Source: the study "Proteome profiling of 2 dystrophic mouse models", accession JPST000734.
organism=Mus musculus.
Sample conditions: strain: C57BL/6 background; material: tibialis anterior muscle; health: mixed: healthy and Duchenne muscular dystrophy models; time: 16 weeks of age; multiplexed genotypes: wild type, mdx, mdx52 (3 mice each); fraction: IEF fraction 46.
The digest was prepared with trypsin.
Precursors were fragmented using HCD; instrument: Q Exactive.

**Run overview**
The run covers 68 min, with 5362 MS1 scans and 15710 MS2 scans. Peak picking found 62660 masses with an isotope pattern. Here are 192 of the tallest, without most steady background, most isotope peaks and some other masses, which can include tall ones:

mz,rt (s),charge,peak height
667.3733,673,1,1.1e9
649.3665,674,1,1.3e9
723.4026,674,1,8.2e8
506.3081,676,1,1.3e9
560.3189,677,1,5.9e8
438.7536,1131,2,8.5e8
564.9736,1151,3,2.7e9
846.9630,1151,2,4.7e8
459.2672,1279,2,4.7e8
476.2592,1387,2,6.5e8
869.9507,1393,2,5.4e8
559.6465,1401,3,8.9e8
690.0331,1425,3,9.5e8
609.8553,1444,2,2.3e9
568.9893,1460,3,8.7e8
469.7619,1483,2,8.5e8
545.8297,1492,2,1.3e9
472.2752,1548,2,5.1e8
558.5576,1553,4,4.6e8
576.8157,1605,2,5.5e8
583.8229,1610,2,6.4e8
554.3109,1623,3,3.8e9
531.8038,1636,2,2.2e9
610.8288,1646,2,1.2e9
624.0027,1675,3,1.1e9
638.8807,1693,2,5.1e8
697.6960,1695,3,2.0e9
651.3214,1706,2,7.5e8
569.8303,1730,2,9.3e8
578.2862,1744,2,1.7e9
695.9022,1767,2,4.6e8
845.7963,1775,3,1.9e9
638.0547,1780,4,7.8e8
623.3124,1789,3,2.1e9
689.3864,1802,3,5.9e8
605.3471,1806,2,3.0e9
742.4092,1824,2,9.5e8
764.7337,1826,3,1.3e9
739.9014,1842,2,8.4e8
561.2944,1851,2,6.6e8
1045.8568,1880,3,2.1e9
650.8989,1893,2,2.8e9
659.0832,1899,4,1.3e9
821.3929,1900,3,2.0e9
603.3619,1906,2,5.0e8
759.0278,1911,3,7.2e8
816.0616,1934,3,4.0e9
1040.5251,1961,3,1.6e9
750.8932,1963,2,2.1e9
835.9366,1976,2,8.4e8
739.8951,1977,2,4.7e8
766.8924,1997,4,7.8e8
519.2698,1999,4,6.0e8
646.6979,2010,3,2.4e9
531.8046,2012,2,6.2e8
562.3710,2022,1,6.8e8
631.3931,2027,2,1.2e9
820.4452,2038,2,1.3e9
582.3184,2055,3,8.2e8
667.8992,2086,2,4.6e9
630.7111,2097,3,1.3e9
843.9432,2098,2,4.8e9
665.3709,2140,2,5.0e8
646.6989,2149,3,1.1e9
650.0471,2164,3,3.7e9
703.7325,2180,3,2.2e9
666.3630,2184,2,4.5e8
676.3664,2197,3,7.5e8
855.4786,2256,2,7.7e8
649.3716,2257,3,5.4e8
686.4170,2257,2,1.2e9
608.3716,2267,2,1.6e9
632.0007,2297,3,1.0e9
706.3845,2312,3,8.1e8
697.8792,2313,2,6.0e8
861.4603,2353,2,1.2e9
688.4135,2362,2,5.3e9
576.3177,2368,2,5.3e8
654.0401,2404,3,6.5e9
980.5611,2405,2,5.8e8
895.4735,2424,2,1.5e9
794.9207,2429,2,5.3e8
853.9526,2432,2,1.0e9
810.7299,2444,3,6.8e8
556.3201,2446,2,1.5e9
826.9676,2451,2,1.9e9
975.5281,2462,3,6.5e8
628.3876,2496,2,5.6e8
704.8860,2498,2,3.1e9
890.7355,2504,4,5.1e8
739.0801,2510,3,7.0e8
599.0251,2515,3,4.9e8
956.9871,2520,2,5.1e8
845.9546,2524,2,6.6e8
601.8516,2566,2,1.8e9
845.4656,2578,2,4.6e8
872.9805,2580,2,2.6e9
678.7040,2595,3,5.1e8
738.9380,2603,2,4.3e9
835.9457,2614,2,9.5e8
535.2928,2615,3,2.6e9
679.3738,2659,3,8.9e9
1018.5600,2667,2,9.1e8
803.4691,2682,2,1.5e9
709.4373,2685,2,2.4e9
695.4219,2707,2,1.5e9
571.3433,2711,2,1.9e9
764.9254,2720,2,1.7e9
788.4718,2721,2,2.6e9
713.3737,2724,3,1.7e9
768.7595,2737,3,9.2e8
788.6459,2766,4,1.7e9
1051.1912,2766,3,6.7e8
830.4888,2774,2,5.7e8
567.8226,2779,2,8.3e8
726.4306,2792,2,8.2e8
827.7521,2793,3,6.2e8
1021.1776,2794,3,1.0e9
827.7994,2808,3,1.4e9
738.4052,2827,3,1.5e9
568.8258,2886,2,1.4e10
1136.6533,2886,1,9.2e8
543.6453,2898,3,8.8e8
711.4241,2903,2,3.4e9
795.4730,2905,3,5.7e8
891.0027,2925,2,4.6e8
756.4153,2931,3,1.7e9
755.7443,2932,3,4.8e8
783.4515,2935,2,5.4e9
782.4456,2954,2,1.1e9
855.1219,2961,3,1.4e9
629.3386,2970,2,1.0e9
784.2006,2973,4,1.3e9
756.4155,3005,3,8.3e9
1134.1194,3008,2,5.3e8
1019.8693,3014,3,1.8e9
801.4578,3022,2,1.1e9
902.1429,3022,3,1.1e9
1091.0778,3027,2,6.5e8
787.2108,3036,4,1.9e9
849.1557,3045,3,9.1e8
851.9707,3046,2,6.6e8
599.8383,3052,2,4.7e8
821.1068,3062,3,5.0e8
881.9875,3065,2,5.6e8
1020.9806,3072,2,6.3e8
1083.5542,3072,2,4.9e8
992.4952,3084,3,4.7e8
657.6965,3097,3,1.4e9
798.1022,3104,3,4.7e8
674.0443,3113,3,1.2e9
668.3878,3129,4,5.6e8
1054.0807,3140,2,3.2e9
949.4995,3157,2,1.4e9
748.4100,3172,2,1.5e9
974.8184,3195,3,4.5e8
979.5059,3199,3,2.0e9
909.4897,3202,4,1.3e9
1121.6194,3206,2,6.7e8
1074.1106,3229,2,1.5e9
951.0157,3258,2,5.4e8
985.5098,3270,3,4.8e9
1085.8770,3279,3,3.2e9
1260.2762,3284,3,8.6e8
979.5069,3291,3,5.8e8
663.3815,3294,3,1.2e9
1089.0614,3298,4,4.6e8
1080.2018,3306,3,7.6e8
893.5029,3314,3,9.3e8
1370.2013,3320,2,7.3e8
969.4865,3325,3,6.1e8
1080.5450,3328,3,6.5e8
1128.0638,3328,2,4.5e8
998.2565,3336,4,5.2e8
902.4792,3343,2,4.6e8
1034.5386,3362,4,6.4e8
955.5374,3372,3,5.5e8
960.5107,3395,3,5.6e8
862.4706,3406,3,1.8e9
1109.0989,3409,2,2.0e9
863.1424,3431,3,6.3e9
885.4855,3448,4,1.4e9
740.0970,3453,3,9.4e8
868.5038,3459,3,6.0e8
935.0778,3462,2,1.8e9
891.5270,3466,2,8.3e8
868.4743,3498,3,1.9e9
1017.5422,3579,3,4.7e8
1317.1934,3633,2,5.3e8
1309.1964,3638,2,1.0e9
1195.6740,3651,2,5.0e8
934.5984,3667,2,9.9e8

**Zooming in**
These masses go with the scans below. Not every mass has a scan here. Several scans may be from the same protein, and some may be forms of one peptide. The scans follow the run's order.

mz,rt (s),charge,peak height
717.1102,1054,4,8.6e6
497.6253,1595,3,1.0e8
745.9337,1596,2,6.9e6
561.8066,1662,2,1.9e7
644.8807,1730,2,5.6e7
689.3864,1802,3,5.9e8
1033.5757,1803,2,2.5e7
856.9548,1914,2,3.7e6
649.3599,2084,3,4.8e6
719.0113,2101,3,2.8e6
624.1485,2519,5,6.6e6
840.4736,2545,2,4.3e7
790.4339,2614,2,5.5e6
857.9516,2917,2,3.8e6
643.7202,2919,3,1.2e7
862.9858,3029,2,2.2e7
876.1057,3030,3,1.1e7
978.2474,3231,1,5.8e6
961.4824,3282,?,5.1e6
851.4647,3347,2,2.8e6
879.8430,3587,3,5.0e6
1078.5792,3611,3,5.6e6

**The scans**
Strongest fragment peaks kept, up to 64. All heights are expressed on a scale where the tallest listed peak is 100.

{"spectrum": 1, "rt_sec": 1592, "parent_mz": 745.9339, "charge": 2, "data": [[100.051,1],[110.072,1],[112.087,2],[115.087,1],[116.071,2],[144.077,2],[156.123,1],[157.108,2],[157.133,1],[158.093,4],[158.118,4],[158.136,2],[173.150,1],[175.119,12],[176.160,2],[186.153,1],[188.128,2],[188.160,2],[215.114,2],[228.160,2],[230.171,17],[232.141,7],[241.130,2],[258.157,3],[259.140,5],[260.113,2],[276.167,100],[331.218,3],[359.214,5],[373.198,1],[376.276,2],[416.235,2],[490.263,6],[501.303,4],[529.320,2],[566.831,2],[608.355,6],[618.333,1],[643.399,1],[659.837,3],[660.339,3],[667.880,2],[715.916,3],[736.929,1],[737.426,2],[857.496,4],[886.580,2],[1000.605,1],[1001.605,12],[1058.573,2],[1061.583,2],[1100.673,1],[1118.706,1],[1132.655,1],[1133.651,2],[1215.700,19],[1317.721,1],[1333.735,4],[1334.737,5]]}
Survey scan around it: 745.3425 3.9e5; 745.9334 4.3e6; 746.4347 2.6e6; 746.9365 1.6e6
First choice: [TMT6plex]-EGLK[TMT6plex]DVDTR
Conf.: 99%
Source protein: Iron-sulfur clusters transporter ABCB7, mitochondrial (Abcb7, Q61102)
Fragment assignments:
  276.17 y(2)
  1215.70 b(7)
  230.17 tag ion
  175.12 y(1)
  1001.61 b(5)
  490.26 y(4)
  608.36 b(7)++
  259.14 y(2)-NH3
  359.21 b(1)
  501.30 b(5)++
  158.09 y(1)-NH3
  331.22 a(1)
  258.16 y(2)-H2O
  112.09 imm(R-NH3)
  886.58 b(4)
  737.43 precursor-NH3++
  416.24 b(2)
  566.83 y(8)++
  529.32 b(3)
  157.11 y(1)-H2O
  736.93 precursor-H2O++
  1100.67 b(6)
  643.40 int GLK[TMT6plex]D
  1132.66 y(8)

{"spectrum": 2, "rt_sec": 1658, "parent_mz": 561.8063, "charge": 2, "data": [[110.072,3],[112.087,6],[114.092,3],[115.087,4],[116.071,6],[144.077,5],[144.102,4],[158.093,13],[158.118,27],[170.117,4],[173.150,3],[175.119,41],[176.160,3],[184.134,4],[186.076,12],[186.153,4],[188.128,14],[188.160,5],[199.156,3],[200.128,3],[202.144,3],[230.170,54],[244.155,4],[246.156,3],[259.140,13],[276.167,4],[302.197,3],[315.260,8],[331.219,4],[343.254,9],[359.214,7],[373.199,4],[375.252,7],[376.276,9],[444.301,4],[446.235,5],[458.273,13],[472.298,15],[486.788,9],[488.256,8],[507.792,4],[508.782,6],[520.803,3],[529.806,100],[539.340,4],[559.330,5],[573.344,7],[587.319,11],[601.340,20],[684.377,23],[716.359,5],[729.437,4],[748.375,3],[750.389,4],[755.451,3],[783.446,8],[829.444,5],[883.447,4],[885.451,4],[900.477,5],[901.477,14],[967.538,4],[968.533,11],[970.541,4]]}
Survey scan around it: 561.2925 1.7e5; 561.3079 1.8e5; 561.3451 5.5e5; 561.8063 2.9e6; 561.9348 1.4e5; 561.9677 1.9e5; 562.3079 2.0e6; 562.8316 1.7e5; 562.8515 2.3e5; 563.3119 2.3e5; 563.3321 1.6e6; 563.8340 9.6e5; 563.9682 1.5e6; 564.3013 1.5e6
First choice: [TMT6plex]-LEEM[Oxidation]VTR
Conf.: 98%
Source protein: Tumor susceptibility gene 101 protein (Tsg101, Q61187)
Fragment assignments:
  529.81 precursor-CH4SO++
  230.17 tag ion
  175.12 y(1)
  684.38 b(4)-CH4SO
  601.34 b(3)
  472.30 b(2)
  158.09 y(1)-NH3
  458.27 y(4)-CH4SO
  259.14 y(2)-NH3
  587.32 y(5)-CH4SO
  343.25 b(1)
  783.45 b(5)-CH4SO
  315.26 a(1)
  573.34 a(3)
  112.09 imm(R-NH3)
  716.36 y(6)-CH4SO
  276.17 y(2)
  444.30 a(2)
  748.38 b(4)

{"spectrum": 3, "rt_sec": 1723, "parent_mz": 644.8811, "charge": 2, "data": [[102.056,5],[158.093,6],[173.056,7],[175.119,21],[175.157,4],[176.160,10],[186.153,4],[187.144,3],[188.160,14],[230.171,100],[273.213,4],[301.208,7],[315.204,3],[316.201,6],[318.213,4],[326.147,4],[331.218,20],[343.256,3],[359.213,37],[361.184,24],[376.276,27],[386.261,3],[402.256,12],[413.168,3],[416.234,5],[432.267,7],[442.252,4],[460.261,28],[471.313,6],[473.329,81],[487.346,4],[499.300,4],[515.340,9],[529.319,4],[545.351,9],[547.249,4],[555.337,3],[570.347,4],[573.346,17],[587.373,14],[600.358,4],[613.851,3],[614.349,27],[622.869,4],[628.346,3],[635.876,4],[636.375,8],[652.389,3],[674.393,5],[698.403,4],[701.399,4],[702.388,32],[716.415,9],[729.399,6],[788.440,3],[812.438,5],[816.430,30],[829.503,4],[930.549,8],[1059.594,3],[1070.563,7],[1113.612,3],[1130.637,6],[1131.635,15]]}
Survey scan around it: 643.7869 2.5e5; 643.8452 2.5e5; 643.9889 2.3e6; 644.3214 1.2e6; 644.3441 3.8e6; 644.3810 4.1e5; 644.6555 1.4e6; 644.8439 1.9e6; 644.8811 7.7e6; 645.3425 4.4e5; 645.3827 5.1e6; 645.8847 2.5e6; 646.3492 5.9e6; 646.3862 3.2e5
First choice: [TMT6plex]-ETLENPK[TMT6plex]
Conf.: 99%
Source protein: Cadherin-13 (Cdh13, Q9WTR5)
Fragment assignments:
  230.17 tag ion
  473.33 y(2)
  359.21 b(1)
  702.39 b(4)
  816.43 b(5)
  460.26 b(2)
  376.28 y(1)
  331.22 a(1)
  573.35 b(3)
  587.37 y(3)
  716.42 y(4)
  545.35 a(3)
  930.55 y(6)
  432.27 a(2)
  674.39 a(4)
  102.06 imm(E)
  829.50 y(5)
  570.35 y(3)-NH3
  442.25 b(2)-H2O
  635.88 precursor-H2O++
  698.40 y(4)-H2O
  788.44 a(5)
  555.34 b(3)-H2O

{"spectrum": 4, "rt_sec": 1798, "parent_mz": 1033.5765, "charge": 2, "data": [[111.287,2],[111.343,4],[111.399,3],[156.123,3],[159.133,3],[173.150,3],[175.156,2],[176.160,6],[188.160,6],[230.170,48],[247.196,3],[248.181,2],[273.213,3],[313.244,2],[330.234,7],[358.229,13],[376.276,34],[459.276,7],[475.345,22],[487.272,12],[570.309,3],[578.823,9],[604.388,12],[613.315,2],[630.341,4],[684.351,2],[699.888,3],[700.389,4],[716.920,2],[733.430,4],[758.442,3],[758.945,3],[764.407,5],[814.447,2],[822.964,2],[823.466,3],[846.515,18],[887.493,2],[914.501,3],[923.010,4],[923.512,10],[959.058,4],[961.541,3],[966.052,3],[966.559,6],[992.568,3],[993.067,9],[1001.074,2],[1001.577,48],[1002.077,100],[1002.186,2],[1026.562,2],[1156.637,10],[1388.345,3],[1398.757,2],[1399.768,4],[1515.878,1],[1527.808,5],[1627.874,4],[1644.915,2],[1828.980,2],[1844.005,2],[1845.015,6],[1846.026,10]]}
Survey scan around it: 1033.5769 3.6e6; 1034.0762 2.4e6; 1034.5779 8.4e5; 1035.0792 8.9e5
First choice: [TMT6plex]-QEM[Oxidation]NK[TMT6plex]DLEEVK[TMT6plex]
Conf.: 99%
Source protein: Apolipoprotein A-I (Apoa1, Q00623)
Fragment assignments:
  1002.08 precursor-CH4SO++ 13C
  230.17 tag ion
  1001.58 precursor-CH4SO++
  376.28 y(1)
  475.35 y(2)
  846.52 y(5)
  358.23 b(1)
  487.27 b(2)
  604.39 y(3)
  1156.64 b(6)-CH4SO
  330.23 a(1)
  459.28 a(2)
  1527.81 b(9)-CH4SO
  733.43 y(4)
  570.31 b(3)-CH4SO
  961.54 y(6)
  1398.76 b(8)-CH4SO
  684.35 b(4)-CH4SO
  716.92 y(8)++
  1644.92 y(10)-CH4SO
  1515.88 y(9)-CH4SO

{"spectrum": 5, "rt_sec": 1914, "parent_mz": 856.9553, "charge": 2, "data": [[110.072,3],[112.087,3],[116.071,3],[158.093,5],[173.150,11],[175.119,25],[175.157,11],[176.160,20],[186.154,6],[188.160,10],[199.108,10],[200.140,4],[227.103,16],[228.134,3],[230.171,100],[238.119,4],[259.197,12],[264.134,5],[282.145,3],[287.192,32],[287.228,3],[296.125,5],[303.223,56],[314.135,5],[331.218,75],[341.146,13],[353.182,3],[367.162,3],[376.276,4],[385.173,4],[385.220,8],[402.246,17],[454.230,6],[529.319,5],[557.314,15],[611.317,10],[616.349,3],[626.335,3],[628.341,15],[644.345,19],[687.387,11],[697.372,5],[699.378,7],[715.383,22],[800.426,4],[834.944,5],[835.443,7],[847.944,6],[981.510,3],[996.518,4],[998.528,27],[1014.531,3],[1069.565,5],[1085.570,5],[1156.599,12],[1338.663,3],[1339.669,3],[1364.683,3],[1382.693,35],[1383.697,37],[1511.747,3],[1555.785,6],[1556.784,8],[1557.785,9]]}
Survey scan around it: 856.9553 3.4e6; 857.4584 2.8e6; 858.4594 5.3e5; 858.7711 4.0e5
First choice: [TMT6plex]-TPESAPTTAPENLR
Conf.: 99%
Source protein: Fibronectin type III domain-containing protein 1 (Fndc1, A0A6I8MWX0)
Fragment assignments:
  230.17 tag ion
  331.22 b(1)
  303.22 a(1)
  1383.70 y(13) 13C
  1382.69 y(13)
  998.53 y(9)
  175.12 y(1)
  715.38 b(5)
  644.35 b(4)
  402.25 y(3)
  227.10 int PE
  557.31 b(3)
  628.34 y(5)
  341.15 int PEN
  1156.60 y(11)
  687.39 a(5)
  199.11 int PT
  611.32 y(5)-NH3
  385.22 y(3)-NH3
  699.38 y(6)
  847.94 precursor-H2O++
  454.23 int PENL
  314.14 int PES
  529.32 a(3)
  1069.57 y(10)
  1085.57 b(9)
  158.09 y(1)-NH3
  697.37 b(5)-H2O
  296.13 int PES-H2O
  200.14 int NL-CO
  800.43 y(7)
  385.17 int PESA
  996.52 b(8)-H2O
  626.34 b(4)-H2O
  1014.53 b(8)
  228.13 int NL
  1364.68 y(13)-H2O
  112.09 imm(R-NH3)
  981.51 y(9)-NH3
  616.35 a(4)

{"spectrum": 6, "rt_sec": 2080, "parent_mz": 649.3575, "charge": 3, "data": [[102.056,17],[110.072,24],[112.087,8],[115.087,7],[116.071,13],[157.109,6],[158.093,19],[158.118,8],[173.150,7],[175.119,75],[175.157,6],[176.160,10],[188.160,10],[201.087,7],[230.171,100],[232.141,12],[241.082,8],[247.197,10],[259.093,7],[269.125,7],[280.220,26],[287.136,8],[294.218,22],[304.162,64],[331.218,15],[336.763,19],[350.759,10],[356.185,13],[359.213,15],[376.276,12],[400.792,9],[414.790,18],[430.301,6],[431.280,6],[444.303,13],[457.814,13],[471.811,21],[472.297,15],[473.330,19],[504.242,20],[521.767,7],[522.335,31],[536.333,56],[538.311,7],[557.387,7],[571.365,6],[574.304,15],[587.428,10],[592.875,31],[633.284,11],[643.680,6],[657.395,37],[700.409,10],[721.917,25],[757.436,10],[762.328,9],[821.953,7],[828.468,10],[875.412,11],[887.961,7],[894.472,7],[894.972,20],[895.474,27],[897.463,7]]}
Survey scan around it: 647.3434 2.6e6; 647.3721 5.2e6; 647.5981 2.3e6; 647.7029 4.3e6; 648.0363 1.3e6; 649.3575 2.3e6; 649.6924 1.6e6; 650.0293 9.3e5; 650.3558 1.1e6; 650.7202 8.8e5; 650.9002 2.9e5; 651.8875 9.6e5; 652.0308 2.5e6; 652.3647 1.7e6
First choice: unknown

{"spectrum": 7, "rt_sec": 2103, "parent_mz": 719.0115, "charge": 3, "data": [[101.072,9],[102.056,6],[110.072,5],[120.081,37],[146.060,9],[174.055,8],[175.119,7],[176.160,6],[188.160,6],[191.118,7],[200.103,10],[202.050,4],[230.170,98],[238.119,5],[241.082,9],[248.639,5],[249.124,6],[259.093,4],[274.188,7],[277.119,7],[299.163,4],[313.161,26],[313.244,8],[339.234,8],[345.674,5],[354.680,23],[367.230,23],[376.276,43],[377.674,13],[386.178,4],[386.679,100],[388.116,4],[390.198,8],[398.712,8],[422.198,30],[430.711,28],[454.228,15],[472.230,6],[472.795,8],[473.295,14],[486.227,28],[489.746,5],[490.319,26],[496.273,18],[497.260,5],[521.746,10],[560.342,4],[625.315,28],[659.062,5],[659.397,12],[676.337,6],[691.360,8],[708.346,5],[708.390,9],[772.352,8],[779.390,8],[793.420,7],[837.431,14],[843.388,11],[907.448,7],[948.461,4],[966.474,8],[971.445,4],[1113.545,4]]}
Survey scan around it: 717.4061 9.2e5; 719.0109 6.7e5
First choice: [TMT6plex]-HEEM[Oxidation]AQAFEEW[Dioxidation]NK[TMT6plex]
Conf.: 90%
Source protein: 6-phosphogluconate dehydrogenase, decarboxylating (Pgd, Q9DCD0)
Fragment assignments:
  386.68 b(4)++
  230.17 tag ion
  376.28 y(1)
  120.08 imm(F)
  422.20 b(5)++
  486.23 b(6)++
  625.32 b(3)
  313.16 b(3)++
  490.32 y(2)
  367.23 b(1)
  496.27 b(2)
  837.43 y(4)
  473.30 y(2)-NH3
  377.67 b(4)-H2O++
  843.39 b(5)
  521.75 b(7)++
  200.10 int AQ
  241.08 int EE-H2O
  101.07 imm(Q)
  708.39 y(3)
  779.39 b(5)-CH4SO
  772.35 b(4)
  339.23 a(1)
  966.47 y(5)
  691.36 y(3)-NH3
  907.45 b(6)-CH4SO
  277.12 int FE
  102.06 imm(E)
  249.12 int FE-CO
  110.07 imm(H)
  248.64 b(2)++
  971.45 b(6)
  259.09 int EE
  1113.55 y(6)
  948.46 y(5)-H2O

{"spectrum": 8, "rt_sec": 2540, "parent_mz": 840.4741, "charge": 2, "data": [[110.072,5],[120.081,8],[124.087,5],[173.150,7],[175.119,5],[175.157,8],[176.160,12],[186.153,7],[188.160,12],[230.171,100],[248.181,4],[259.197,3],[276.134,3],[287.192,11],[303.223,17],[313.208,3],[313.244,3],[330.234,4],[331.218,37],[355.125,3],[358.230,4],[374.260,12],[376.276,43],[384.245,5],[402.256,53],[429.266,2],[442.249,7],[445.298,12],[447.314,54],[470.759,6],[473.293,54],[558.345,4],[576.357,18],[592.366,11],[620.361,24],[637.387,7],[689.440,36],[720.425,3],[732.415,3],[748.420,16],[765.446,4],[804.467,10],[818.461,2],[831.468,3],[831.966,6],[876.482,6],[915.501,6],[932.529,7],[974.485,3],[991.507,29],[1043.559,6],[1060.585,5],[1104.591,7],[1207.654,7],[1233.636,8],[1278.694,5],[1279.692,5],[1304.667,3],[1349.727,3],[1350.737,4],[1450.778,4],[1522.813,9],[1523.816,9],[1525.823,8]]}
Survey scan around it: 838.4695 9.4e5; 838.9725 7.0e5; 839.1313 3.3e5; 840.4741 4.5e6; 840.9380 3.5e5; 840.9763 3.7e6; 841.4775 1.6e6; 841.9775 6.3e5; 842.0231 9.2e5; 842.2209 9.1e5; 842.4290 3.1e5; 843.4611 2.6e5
First choice: [TMT6plex]-TAAFQQDLEAK[TMT6plex]
Conf.: 99%
Source protein: Coiled-coil domain-containing protein 127 (Ccdc127, Q3TC33)
Fragment assignments:
  230.17 tag ion
  473.29 b(3)
  447.31 y(2)
  402.26 b(2)
  376.28 y(1)
  331.22 b(1)
  689.44 y(4)
  991.51 b(7)
  620.36 b(4)
  576.36 y(3)
  303.22 a(1)
  748.42 b(5)
  445.30 a(3)
  374.26 a(2)
  592.37 a(4)
  804.47 y(5)
  1233.64 b(9)
  120.08 imm(F)
  932.53 y(6)
  1104.59 b(8)
  1207.65 y(8)
  876.48 b(6)
  915.50 y(6)-NH3
  831.97 precursor-NH3++
  1043.56 y(7)-NH3
  384.25 b(2)-H2O
  1279.69 y(9) 13C
  1278.69 y(9)
  1060.59 y(7)
  558.35 y(3)-H2O
  1350.74 y(10) 13C
  1349.73 y(10)
  831.47 precursor-H2O++
  276.13 int FQ
  720.43 a(5)
  974.49 b(7)-NH3
  1304.67 b(10)

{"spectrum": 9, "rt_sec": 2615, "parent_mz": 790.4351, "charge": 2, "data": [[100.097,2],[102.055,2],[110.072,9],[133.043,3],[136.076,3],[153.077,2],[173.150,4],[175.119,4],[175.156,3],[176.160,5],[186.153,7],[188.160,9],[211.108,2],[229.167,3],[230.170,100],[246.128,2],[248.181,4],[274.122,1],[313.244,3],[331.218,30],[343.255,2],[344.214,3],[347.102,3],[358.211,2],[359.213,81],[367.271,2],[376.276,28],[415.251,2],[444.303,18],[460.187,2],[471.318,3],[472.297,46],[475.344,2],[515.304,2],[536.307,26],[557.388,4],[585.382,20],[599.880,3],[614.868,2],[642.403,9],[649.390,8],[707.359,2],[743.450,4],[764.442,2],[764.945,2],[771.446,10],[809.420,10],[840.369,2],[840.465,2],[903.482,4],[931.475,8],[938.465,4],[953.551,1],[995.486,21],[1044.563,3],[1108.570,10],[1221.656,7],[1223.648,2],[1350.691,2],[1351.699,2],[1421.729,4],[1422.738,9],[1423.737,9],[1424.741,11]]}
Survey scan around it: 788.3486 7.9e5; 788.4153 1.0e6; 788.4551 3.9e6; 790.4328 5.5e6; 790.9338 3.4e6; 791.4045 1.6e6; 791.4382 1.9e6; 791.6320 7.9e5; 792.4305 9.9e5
First choice: [TMT6plex]-EIIGEC[Carbamidomethyl]IC[Carbamidomethyl]K[TMT6plex]
Conf.: 99%
Source protein: Serine/threonine-protein kinase WNK2 (Wnk2, Q3UH66)
Fragment assignments:
  230.17 tag ion
  359.21 b(1)
  472.30 b(2)
  331.22 a(1)
  376.28 y(1)
  536.31 y(2)
  995.49 y(6)
  585.38 b(3)
  444.30 a(2)
  1108.57 y(7)
  771.45 b(5)
  809.42 y(4)
  642.40 b(4)
  649.39 y(3)
  931.48 b(6)
  1221.66 y(8)
  903.48 a(6)
  557.39 a(3)
  743.45 a(5)
  938.47 y(5)
  133.04 imm(C(cam))
  347.10 int GEC[Carbamidomethyl]
  1044.56 b(7)
  102.06 imm(E)
  460.19 int IGEC[Carbamidomethyl]
  246.13 int C[Carbamidomethyl]I-CO
  274.12 int C[Carbamidomethyl]I

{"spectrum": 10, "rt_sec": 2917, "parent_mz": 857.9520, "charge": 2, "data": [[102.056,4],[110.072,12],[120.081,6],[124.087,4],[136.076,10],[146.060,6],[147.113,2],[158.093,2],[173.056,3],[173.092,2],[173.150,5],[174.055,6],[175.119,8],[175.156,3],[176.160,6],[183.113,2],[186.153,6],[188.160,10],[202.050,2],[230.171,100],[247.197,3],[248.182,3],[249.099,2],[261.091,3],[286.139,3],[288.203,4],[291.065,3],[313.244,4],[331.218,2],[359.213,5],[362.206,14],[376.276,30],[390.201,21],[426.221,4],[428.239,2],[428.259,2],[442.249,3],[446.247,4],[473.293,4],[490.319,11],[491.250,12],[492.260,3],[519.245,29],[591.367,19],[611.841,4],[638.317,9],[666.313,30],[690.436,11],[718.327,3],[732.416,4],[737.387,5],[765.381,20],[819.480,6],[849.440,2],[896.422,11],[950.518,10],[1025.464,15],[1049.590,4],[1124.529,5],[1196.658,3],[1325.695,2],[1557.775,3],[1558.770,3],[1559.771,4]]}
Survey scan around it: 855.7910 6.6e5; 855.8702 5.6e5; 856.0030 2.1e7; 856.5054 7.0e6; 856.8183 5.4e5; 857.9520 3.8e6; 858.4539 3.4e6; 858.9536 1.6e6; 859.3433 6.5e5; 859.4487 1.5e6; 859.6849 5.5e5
First choice: [TMT6plex]-C[Carbamidomethyl]EFVMEVTNK[TMT6plex]
Conf.: 99%
Source protein: UTP--glucose-1-phosphate uridylyltransferase (Ugp2, Q91ZJ5)
Fragment assignments:
  230.17 tag ion
  376.28 y(1)
  666.31 b(3)
  519.25 b(2)
  390.20 b(1)
  765.38 b(4)
  591.37 y(3)
  1025.46 b(6)
  362.21 a(1)
  491.25 a(2)
  490.32 y(2)
  690.44 y(4)
  896.42 b(5)
  950.52 y(6)
  638.32 a(3)
  819.48 y(5)
  120.08 imm(F)
  737.39 a(4)
  1124.53 b(7)
  1049.59 y(7)
  473.29 y(2)-NH3
  102.06 imm(E)
  1196.66 y(8)
  261.09 int ME
  849.44 precursor-NH3++
  1325.70 y(9)

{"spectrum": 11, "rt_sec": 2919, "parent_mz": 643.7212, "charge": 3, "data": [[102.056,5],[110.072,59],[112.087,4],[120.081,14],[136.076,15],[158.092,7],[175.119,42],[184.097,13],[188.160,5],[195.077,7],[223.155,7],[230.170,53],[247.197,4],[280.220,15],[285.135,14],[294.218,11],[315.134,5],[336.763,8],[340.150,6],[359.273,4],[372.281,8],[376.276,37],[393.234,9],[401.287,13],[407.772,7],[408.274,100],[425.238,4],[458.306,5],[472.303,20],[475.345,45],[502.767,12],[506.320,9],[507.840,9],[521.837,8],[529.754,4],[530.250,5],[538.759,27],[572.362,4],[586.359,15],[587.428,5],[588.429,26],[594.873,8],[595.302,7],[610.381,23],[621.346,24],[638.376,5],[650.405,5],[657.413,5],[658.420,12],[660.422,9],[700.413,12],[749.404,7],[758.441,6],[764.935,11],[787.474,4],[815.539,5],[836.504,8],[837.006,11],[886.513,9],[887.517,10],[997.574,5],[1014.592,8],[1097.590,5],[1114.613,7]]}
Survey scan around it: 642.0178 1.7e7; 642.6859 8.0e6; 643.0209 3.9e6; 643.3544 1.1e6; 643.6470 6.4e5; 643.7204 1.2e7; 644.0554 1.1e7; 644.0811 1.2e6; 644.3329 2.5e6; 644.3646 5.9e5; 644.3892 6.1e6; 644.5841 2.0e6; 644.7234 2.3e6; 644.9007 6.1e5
First choice: [TMT6plex]-K[TMT6plex]LDQVEK[Succinyl]ELLR
Conf.: 85%
Source protein: ATP synthase peripheral stalk subunit OSCP, mitochondrial (Atp5po, Q9DB20)
Fragment assignments:
  408.27 b(3)++
  230.17 tag ion
  175.12 y(1)
  472.30 b(4)++
  586.36 b(6)++
  401.29 y(3)
  700.41 b(7)++
  294.22 b(1)++
  764.94 b(8)++
  521.84 b(5)++
  158.09 y(1)-NH3
  1114.61 y(8)
  758.44 y(5)
  1097.59 y(8)-NH3
  102.06 imm(E)
  815.54 b(3)
  587.43 b(1)
  112.09 imm(R-NH3)

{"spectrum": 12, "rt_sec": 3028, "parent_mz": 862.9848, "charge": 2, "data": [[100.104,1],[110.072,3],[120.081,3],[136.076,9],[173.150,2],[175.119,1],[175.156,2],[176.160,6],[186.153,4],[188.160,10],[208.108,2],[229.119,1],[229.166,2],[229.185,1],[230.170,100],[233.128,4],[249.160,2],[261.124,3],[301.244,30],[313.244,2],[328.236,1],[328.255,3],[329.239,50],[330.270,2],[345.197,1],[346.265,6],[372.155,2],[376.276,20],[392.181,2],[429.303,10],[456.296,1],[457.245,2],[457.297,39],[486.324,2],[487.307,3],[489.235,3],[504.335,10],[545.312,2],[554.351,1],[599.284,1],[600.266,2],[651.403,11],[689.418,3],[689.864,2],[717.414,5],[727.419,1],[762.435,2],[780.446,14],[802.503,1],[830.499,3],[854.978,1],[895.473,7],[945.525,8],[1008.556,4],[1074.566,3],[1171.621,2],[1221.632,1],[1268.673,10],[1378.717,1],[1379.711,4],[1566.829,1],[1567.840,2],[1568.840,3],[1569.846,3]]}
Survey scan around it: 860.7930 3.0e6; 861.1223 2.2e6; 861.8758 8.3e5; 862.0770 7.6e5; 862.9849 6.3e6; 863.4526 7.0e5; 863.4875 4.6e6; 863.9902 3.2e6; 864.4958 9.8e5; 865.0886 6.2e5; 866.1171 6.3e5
First choice: [TMT6plex]-VQPYLDEFQK[TMT6plex]
Conf.: 99%
Source protein: Apolipoprotein A-I (Apoa1, Q00623)
Fragment assignments:
  230.17 tag ion
  329.24 b(1)
  457.30 b(2)
  301.24 a(1)
  376.28 y(1)
  780.45 y(4)
  651.40 y(3)
  429.30 a(2)
  1268.67 y(8)
  504.34 y(2)
  136.08 imm(Y)
  945.53 b(6)
  895.47 y(5)
  717.41 b(4)
  1379.71 y(9)-NH3
  1008.56 y(6)
  233.13 int PY-CO
  689.42 a(4)
  487.31 y(2)-NH3
  261.12 int PY
  1074.57 b(7)
  120.08 imm(F)
  489.24 int PYLD
  830.50 b(5)
  762.44 y(4)-H2O
  1171.62 y(7)
  486.32 y(2)-H2O
  392.18 int YLD
  689.86 y(9)-H2O++
  1378.72 y(9)-H2O
  1221.63 b(8)
  229.12 int LD
  554.35 b(3)
  802.50 a(5)

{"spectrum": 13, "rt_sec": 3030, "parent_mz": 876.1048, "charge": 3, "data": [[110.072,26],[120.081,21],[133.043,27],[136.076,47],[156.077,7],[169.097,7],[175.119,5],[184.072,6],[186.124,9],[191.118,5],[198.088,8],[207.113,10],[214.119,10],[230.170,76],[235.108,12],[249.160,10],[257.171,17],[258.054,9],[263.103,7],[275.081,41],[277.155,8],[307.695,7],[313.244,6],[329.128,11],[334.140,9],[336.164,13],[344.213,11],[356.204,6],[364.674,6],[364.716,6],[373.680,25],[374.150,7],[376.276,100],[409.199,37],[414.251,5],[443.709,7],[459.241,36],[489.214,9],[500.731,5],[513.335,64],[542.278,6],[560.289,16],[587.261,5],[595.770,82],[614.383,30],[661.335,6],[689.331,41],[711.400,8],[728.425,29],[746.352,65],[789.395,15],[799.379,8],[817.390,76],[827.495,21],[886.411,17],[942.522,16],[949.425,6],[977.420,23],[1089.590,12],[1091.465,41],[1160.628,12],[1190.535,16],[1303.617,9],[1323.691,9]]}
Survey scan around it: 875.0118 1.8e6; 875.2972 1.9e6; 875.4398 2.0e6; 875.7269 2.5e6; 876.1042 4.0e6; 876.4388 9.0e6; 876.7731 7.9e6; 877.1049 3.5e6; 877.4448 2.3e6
First choice: [TMT6plex]-NDTEGAC[Carbamidomethyl]NVLYAFDVNTHK[TMT6plex]
Conf.: 99%
Source protein: Kelch domain-containing protein 3 (Klhdc3, Q8VEM9)
Fragment assignments:
  376.28 y(1)
  817.39 b(6)
  230.17 tag ion
  746.35 b(5)
  513.34 y(2)
  136.08 imm(Y)
  275.08 int C[Carbamidomethyl]N
  689.33 b(4)
  1091.47 b(8)
  459.24 b(2)
  614.38 y(3)
  728.43 y(4)
  133.04 imm(C(cam))
  110.07 imm(H)
  977.42 b(7)
  120.08 imm(F)
  827.50 y(5)
  257.17 y(2)++
  560.29 b(3)
  942.52 y(6)
  1190.54 b(9)
  789.40 a(6)
  235.11 int YA
  1089.59 y(7)
  1160.63 y(8)
  344.21 b(1)
  249.16 int LY-CO
  214.12 int NV
  207.11 int YA-CO
  1323.69 y(9)
  186.12 int NV-CO
  1303.62 b(10)
  334.14 int AFD
  277.16 int LY
  711.40 y(4)-NH3
  799.38 b(6)-H2O
  263.10 int FD
  307.70 y(3)++
  374.15 int C[Carbamidomethyl]NV
  356.20 y(4)-NH3++
  661.34 a(4)
  364.72 y(4)++
  542.28 b(3)-H2O
  949.43 a(7)
  414.25 y(5)++

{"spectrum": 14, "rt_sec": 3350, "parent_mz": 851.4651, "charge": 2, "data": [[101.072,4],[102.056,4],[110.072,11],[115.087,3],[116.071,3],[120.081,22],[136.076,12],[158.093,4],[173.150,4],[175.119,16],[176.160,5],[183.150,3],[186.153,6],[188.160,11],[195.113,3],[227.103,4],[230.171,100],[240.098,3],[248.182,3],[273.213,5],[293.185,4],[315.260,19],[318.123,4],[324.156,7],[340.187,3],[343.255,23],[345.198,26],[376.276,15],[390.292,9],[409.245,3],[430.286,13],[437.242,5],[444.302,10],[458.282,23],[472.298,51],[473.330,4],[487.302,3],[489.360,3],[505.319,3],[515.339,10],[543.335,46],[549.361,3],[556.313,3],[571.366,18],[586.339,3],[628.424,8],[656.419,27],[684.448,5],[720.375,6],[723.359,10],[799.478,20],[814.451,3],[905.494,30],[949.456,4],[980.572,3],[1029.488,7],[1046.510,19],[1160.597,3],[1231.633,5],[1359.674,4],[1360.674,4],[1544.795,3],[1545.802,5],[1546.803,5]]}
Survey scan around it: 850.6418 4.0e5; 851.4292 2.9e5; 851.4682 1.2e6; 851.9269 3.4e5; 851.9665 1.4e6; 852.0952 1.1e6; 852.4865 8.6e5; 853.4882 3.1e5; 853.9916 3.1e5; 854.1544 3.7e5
First choice: [TMT6plex]-IEALPPELFQC[Carbamidomethyl]R
Conf.: 99%
Source protein: Volume-regulated anion channel subunit LRRC8A (Lrrc8a, Q80WG5)
Fragment assignments:
  230.17 tag ion
  472.30 b(2)
  543.34 b(3)
  656.42 b(4)
  343.26 b(1)
  120.08 imm(F)
  315.26 a(1)
  1046.51 y(8)
  175.12 y(1)
  515.34 a(3)
  723.36 y(5)
  444.30 a(2)
  628.42 a(4)
  1029.49 y(8)-NH3
  324.16 int PPE
  437.24 int LPPE
  158.09 y(1)-NH3
  949.46 y(7)
  1360.67 y(11) 13C
  318.12 y(2)-NH3
  1359.67 y(11)
  101.07 imm(Q)
  102.06 imm(E)
  340.19 int PEL

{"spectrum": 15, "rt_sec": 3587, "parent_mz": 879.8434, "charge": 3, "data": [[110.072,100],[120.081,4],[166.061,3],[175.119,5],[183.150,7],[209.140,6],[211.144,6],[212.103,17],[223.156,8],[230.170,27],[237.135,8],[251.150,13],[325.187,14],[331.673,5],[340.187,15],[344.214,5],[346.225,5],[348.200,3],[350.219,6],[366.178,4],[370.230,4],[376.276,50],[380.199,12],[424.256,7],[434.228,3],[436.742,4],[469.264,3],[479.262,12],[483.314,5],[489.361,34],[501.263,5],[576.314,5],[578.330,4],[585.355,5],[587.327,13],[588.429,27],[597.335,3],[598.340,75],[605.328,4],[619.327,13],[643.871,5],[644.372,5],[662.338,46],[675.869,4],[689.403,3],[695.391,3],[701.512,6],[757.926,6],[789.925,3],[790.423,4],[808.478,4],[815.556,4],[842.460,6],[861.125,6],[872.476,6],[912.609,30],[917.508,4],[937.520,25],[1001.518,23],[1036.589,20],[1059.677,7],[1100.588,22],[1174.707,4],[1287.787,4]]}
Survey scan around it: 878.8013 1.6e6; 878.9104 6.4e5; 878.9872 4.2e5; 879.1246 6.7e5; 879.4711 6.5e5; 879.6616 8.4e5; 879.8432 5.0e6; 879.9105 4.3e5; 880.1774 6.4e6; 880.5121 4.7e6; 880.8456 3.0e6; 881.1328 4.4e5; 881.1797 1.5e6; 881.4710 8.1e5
First choice: [TMT6plex]-GM[Oxidation]LDPLEVHLLDFPNIVIK[TMT6plex]
Conf.: 99%
Source protein: Pre-mRNA-processing-splicing factor 8 (Prpf8, Q99PV0)
Fragment assignments:
  110.07 imm(H)
  598.34 b(4)-CH4SO
  376.28 y(1)
  662.34 b(4)
  489.36 y(2)
  912.61 y(6)
  230.17 tag ion
  588.43 y(3)
  937.52 b(7)-CH4SO
  1001.52 b(7)
  1100.59 b(8)
  1036.59 b(8)-CH4SO
  212.10 int PN
  340.19 int PLE
  325.19 int PNI
  251.15 int HL
  619.33 b(9)++
  479.26 int LEVH
  223.16 int HL-CO
  237.14 int VH
  424.26 int PNIV
  183.15 int PL-CO
  1059.68 y(7)
  350.22 int VHL
  701.51 y(4)
  872.48 b(6)
  211.14 int PL
  209.14 int VH-CO
  576.31 int PLEVH
  483.31 b(3)-CH4SO
  120.08 imm(F)
  1174.71 y(8)
  790.42 b(12)++ 13C
  808.48 b(6)-CH4SO
  366.18 int EVH
  675.87 b(10)++
  370.23 b(2)-CH4SO
  815.56 y(5)
  1287.79 y(9)
  434.23 b(2)
  689.40 int PLEVHL
  695.39 b(5)-CH4SO
  789.93 b(12)++

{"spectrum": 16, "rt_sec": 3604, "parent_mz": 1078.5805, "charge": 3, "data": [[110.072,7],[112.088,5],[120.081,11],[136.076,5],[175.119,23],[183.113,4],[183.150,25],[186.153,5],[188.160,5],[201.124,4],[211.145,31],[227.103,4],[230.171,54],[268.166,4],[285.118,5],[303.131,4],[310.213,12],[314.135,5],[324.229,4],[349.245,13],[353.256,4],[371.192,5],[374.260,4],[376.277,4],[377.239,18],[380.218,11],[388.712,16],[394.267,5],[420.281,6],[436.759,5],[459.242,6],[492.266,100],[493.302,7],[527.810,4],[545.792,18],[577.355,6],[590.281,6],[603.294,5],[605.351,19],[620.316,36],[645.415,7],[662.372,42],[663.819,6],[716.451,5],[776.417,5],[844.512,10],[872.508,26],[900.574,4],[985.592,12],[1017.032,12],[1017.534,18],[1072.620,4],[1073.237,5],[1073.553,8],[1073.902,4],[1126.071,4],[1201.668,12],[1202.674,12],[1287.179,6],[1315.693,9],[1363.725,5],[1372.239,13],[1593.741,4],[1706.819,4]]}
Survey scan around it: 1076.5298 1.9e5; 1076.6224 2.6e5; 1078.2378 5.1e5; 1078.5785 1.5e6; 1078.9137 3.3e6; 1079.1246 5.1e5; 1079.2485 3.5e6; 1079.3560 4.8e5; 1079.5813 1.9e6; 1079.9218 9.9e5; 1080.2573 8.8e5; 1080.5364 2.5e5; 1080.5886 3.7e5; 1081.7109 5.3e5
First choice: [TMT6plex]-FDLGPLLSEPLVLYNQN[Deamidated]LSNRPSFNR
Conf.: 60%
Not ruled out: [TMT6plex]-FDLGPLLSEPLVLYN[Deamidated]QNLSNRPSFNR, probability 10%; [TMT6plex]-FDLGPLLSEPLVLYNQ[Deamidated]NLSNRPSFNR, probability 10%; [TMT6plex]-FDLGPLLSEPLVLYNQNLSN[Deamidated]RPSFNR, probability 10%
Localization is not certain.
Source protein: Myozenin-1 (Myoz1, Q9JK37)
Fragment assignments for the leading candidate:
  492.27 b(2)
  230.17 tag ion
  662.37 b(4)
  620.32 y(5)
  211.15 int PL
  872.51 b(6)
  183.15 int PL-CO
  175.12 y(1)
  605.35 b(3)
  1017.53 y(17)++ 13C
  377.24 b(1)
  545.79 y(9)++
  388.71 y(6)++
  349.25 a(1)
  985.59 b(7)
  1017.03 y(17)++
  1202.67 b(9) 13C
  1201.67 b(9)
  310.21 int PLV
  120.08 imm(F)
  844.51 a(6)
  1073.55 y(9)-NH3
  577.36 a(3)
  136.08 imm(Y)
  112.09 imm(R-NH3)
  776.42 y(6)
  314.14 int SEP
  1072.62 b(8)
  183.11 int LS-H2O
  1706.82 y(14)-NH3
  201.12 int LS
  1593.74 y(13)-NH3
  324.23 int PLL
  227.10 int EP
  268.17 int LGP

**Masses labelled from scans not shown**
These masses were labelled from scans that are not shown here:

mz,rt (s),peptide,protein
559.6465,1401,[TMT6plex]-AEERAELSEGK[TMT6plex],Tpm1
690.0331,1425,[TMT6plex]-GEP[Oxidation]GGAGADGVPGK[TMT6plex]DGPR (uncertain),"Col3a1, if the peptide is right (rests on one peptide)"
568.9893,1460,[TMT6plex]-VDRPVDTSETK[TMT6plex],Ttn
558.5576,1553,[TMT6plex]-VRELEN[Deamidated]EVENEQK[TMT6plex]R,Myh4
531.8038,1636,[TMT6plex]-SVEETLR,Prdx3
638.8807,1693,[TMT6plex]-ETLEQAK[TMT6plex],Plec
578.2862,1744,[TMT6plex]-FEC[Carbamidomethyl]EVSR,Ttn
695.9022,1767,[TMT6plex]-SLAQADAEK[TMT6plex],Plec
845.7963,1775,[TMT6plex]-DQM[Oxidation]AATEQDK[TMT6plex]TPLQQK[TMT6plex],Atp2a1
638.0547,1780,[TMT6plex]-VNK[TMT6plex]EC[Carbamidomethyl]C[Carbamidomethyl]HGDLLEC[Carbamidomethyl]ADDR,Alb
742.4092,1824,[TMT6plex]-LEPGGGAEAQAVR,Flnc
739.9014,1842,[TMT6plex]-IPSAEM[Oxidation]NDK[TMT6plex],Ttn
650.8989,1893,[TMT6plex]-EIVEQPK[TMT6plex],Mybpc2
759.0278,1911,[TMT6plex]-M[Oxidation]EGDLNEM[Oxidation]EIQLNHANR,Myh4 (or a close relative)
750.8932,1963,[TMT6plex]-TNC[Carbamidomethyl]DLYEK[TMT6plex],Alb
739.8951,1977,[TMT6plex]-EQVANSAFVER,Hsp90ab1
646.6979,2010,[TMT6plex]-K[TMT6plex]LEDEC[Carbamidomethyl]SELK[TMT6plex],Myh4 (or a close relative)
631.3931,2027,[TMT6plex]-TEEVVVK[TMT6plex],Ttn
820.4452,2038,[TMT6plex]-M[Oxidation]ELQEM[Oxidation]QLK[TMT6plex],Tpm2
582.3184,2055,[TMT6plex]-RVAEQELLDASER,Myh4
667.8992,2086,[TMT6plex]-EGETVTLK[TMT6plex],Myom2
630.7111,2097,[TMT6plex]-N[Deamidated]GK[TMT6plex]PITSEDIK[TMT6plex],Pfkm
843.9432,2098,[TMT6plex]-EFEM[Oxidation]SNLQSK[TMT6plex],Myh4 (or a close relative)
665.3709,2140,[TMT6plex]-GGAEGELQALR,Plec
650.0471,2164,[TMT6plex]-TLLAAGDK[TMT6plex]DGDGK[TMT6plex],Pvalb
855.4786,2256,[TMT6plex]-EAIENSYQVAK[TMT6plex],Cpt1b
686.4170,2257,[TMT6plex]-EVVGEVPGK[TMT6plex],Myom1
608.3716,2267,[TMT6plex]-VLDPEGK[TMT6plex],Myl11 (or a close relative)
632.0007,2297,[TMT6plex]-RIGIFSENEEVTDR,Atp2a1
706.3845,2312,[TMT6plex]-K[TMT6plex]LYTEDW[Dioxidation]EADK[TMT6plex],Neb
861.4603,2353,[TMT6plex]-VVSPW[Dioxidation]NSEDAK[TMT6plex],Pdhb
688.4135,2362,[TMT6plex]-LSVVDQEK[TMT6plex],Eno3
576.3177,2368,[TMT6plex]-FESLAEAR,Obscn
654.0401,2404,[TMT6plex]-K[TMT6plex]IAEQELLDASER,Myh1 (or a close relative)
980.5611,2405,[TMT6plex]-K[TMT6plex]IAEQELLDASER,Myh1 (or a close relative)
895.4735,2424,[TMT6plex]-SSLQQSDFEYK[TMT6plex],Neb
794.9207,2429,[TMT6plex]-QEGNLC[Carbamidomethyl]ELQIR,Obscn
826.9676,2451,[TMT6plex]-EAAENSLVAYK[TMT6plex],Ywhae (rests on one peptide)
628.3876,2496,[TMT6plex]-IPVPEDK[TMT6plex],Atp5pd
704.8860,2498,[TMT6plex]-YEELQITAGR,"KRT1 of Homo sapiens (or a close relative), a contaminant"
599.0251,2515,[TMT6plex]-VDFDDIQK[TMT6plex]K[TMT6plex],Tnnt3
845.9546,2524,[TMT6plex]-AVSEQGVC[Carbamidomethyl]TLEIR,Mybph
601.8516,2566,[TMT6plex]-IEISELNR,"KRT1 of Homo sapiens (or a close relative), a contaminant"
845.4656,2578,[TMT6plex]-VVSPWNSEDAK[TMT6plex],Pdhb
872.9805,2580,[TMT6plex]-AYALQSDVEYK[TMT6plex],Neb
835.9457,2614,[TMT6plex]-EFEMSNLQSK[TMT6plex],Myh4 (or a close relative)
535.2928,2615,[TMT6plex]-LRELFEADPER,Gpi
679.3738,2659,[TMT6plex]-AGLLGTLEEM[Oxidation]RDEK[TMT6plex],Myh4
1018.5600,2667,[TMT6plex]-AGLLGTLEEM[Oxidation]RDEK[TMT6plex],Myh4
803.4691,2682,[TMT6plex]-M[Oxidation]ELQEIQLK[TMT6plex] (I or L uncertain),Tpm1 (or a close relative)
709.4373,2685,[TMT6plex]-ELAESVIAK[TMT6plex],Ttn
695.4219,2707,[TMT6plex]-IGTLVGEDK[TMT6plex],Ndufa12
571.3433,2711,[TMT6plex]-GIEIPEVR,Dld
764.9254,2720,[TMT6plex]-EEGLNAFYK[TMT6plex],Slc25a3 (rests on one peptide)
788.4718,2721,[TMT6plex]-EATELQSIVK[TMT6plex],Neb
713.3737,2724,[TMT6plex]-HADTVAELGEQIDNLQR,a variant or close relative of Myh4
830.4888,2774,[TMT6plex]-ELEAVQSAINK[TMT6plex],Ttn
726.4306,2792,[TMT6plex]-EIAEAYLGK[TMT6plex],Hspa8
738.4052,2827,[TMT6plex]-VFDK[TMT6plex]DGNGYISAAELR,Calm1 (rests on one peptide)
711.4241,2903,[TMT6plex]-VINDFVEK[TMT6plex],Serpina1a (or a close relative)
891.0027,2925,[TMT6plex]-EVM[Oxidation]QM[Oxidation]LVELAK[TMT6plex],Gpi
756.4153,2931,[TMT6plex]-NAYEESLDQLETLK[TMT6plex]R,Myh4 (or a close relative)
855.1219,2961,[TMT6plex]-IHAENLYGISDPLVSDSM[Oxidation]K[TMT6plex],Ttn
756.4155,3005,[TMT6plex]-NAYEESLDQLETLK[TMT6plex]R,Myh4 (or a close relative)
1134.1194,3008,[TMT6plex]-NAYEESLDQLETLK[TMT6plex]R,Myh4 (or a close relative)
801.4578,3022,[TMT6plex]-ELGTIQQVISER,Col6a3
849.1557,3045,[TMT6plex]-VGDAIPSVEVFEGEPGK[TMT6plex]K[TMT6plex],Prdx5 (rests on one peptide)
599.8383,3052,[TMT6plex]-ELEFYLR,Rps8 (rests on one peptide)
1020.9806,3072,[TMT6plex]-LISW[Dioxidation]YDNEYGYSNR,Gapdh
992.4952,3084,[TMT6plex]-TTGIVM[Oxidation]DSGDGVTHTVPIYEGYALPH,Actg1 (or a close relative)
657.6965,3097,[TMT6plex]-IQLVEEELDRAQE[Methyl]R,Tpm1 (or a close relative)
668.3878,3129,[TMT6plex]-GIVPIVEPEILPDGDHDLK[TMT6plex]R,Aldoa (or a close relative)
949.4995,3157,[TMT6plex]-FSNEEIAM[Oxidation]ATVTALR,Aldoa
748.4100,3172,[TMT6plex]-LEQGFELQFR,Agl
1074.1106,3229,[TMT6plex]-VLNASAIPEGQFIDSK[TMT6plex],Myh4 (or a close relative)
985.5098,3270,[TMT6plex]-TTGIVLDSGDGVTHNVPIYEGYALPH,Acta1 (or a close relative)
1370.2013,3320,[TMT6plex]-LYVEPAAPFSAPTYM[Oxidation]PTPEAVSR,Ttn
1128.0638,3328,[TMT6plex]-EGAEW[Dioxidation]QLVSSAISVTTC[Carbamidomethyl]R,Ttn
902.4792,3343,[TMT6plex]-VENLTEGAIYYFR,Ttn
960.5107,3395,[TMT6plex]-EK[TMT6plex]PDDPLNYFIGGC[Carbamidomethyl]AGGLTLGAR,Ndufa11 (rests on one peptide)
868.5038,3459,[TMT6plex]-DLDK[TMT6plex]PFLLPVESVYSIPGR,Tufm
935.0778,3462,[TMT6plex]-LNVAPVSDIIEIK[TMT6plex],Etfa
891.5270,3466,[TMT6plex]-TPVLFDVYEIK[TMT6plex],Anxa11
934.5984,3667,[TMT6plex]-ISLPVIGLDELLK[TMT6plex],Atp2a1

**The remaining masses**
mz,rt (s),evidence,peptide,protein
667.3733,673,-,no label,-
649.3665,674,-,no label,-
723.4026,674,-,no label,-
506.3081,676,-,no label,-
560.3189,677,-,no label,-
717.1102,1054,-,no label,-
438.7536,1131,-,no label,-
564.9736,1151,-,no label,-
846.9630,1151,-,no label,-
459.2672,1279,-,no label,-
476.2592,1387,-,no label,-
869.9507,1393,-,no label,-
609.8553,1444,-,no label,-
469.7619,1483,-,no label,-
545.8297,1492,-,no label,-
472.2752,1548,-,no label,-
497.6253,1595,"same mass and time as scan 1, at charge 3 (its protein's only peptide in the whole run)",[TMT6plex]-EGLK[TMT6plex]DVDTR,Abcb7 (rests on one peptide)
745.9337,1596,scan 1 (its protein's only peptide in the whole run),[TMT6plex]-EGLK[TMT6plex]DVDTR,Abcb7 (rests on one peptide)
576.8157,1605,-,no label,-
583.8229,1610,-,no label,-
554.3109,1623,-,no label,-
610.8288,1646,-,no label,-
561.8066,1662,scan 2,[TMT6plex]-LEEM[Oxidation]VTR,Tsg101
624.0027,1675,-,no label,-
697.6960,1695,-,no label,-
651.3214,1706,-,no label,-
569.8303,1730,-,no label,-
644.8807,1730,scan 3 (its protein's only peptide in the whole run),[TMT6plex]-ETLENPK[TMT6plex],Cdh13 (rests on one peptide)
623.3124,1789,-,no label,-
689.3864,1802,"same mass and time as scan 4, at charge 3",[TMT6plex]-QEM[Oxidation]NK[TMT6plex]DLEEVK[TMT6plex],Apoa1
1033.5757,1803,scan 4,[TMT6plex]-QEM[Oxidation]NK[TMT6plex]DLEEVK[TMT6plex],Apoa1
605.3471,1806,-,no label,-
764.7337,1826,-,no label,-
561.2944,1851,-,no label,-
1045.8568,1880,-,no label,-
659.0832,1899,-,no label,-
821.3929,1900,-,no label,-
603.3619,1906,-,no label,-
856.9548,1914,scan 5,[TMT6plex]-TPESAPTTAPENLR,Fndc1
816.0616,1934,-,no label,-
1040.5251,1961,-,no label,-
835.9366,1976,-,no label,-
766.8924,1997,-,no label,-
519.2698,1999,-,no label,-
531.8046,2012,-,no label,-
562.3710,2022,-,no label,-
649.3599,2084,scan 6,no label,-
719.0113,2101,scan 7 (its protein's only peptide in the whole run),[TMT6plex]-HEEM[Oxidation]AQAFEEW[Dioxidation]NK[TMT6plex],Pgd (rests on one peptide)
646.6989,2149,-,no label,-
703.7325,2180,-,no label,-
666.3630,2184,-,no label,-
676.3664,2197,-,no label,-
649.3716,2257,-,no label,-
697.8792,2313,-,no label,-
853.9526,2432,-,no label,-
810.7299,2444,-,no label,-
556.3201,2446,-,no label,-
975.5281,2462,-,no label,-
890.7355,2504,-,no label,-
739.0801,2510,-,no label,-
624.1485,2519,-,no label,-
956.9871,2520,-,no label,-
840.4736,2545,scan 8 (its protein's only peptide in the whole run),[TMT6plex]-TAAFQQDLEAK[TMT6plex],Ccdc127 (rests on one peptide)
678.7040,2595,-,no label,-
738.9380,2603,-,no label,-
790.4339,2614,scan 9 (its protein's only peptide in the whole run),[TMT6plex]-EIIGEC[Carbamidomethyl]IC[Carbamidomethyl]K[TMT6plex],Wnk2 (rests on one peptide)
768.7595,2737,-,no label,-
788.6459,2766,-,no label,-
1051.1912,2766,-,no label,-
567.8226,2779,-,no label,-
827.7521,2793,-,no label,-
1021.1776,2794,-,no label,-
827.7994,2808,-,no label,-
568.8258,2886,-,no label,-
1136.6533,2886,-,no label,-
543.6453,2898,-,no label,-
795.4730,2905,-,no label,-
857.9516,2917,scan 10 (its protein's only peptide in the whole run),[TMT6plex]-C[Carbamidomethyl]EFVMEVTNK[TMT6plex],Ugp2 (rests on one peptide)
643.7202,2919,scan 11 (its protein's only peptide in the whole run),[TMT6plex]-K[TMT6plex]LDQVEK[Succinyl]ELLR,Atp5po (rests on one peptide)
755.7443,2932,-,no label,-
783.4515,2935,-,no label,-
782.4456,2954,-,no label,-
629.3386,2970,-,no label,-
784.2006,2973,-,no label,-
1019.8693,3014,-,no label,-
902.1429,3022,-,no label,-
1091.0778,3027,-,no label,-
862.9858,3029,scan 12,[TMT6plex]-VQPYLDEFQK[TMT6plex],Apoa1
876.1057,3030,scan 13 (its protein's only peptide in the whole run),[TMT6plex]-NDTEGAC[Carbamidomethyl]NVLYAFDVNTHK[TMT6plex],Klhdc3 (rests on one peptide)
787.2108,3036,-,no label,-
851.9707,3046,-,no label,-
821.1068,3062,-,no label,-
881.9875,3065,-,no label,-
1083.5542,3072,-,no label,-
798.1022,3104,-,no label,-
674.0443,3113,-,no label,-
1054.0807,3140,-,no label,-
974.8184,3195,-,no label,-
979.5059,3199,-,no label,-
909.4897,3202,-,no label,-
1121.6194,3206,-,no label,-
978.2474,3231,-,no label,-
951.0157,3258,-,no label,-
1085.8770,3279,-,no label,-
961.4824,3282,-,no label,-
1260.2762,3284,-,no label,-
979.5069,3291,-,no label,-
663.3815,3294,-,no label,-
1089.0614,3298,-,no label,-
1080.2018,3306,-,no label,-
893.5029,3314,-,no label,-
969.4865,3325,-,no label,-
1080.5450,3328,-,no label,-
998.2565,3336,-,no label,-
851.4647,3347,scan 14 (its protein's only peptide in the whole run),[TMT6plex]-IEALPPELFQC[Carbamidomethyl]R,Lrrc8a (rests on one peptide)
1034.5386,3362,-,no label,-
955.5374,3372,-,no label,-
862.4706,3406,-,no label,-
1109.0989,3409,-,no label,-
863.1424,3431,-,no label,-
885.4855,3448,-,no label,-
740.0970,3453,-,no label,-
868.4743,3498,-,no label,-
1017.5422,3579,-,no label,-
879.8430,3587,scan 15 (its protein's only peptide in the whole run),[TMT6plex]-GM[Oxidation]LDPLEVHLLDFPNIVIK[TMT6plex],Prpf8 (rests on one peptide)
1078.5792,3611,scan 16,[TMT6plex]-FDLGPLLSEPLVLYNQN[Deamidated]LSNRPSFNR (site uncertain),Myoz1
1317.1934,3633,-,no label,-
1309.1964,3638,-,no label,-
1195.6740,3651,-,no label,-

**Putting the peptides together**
- Scans 4 and 12: 2 peptides of Apolipoprotein A-I (Apoa1, Q00623). These scans cover residues 107-117 and 120-129 of its 264 residues.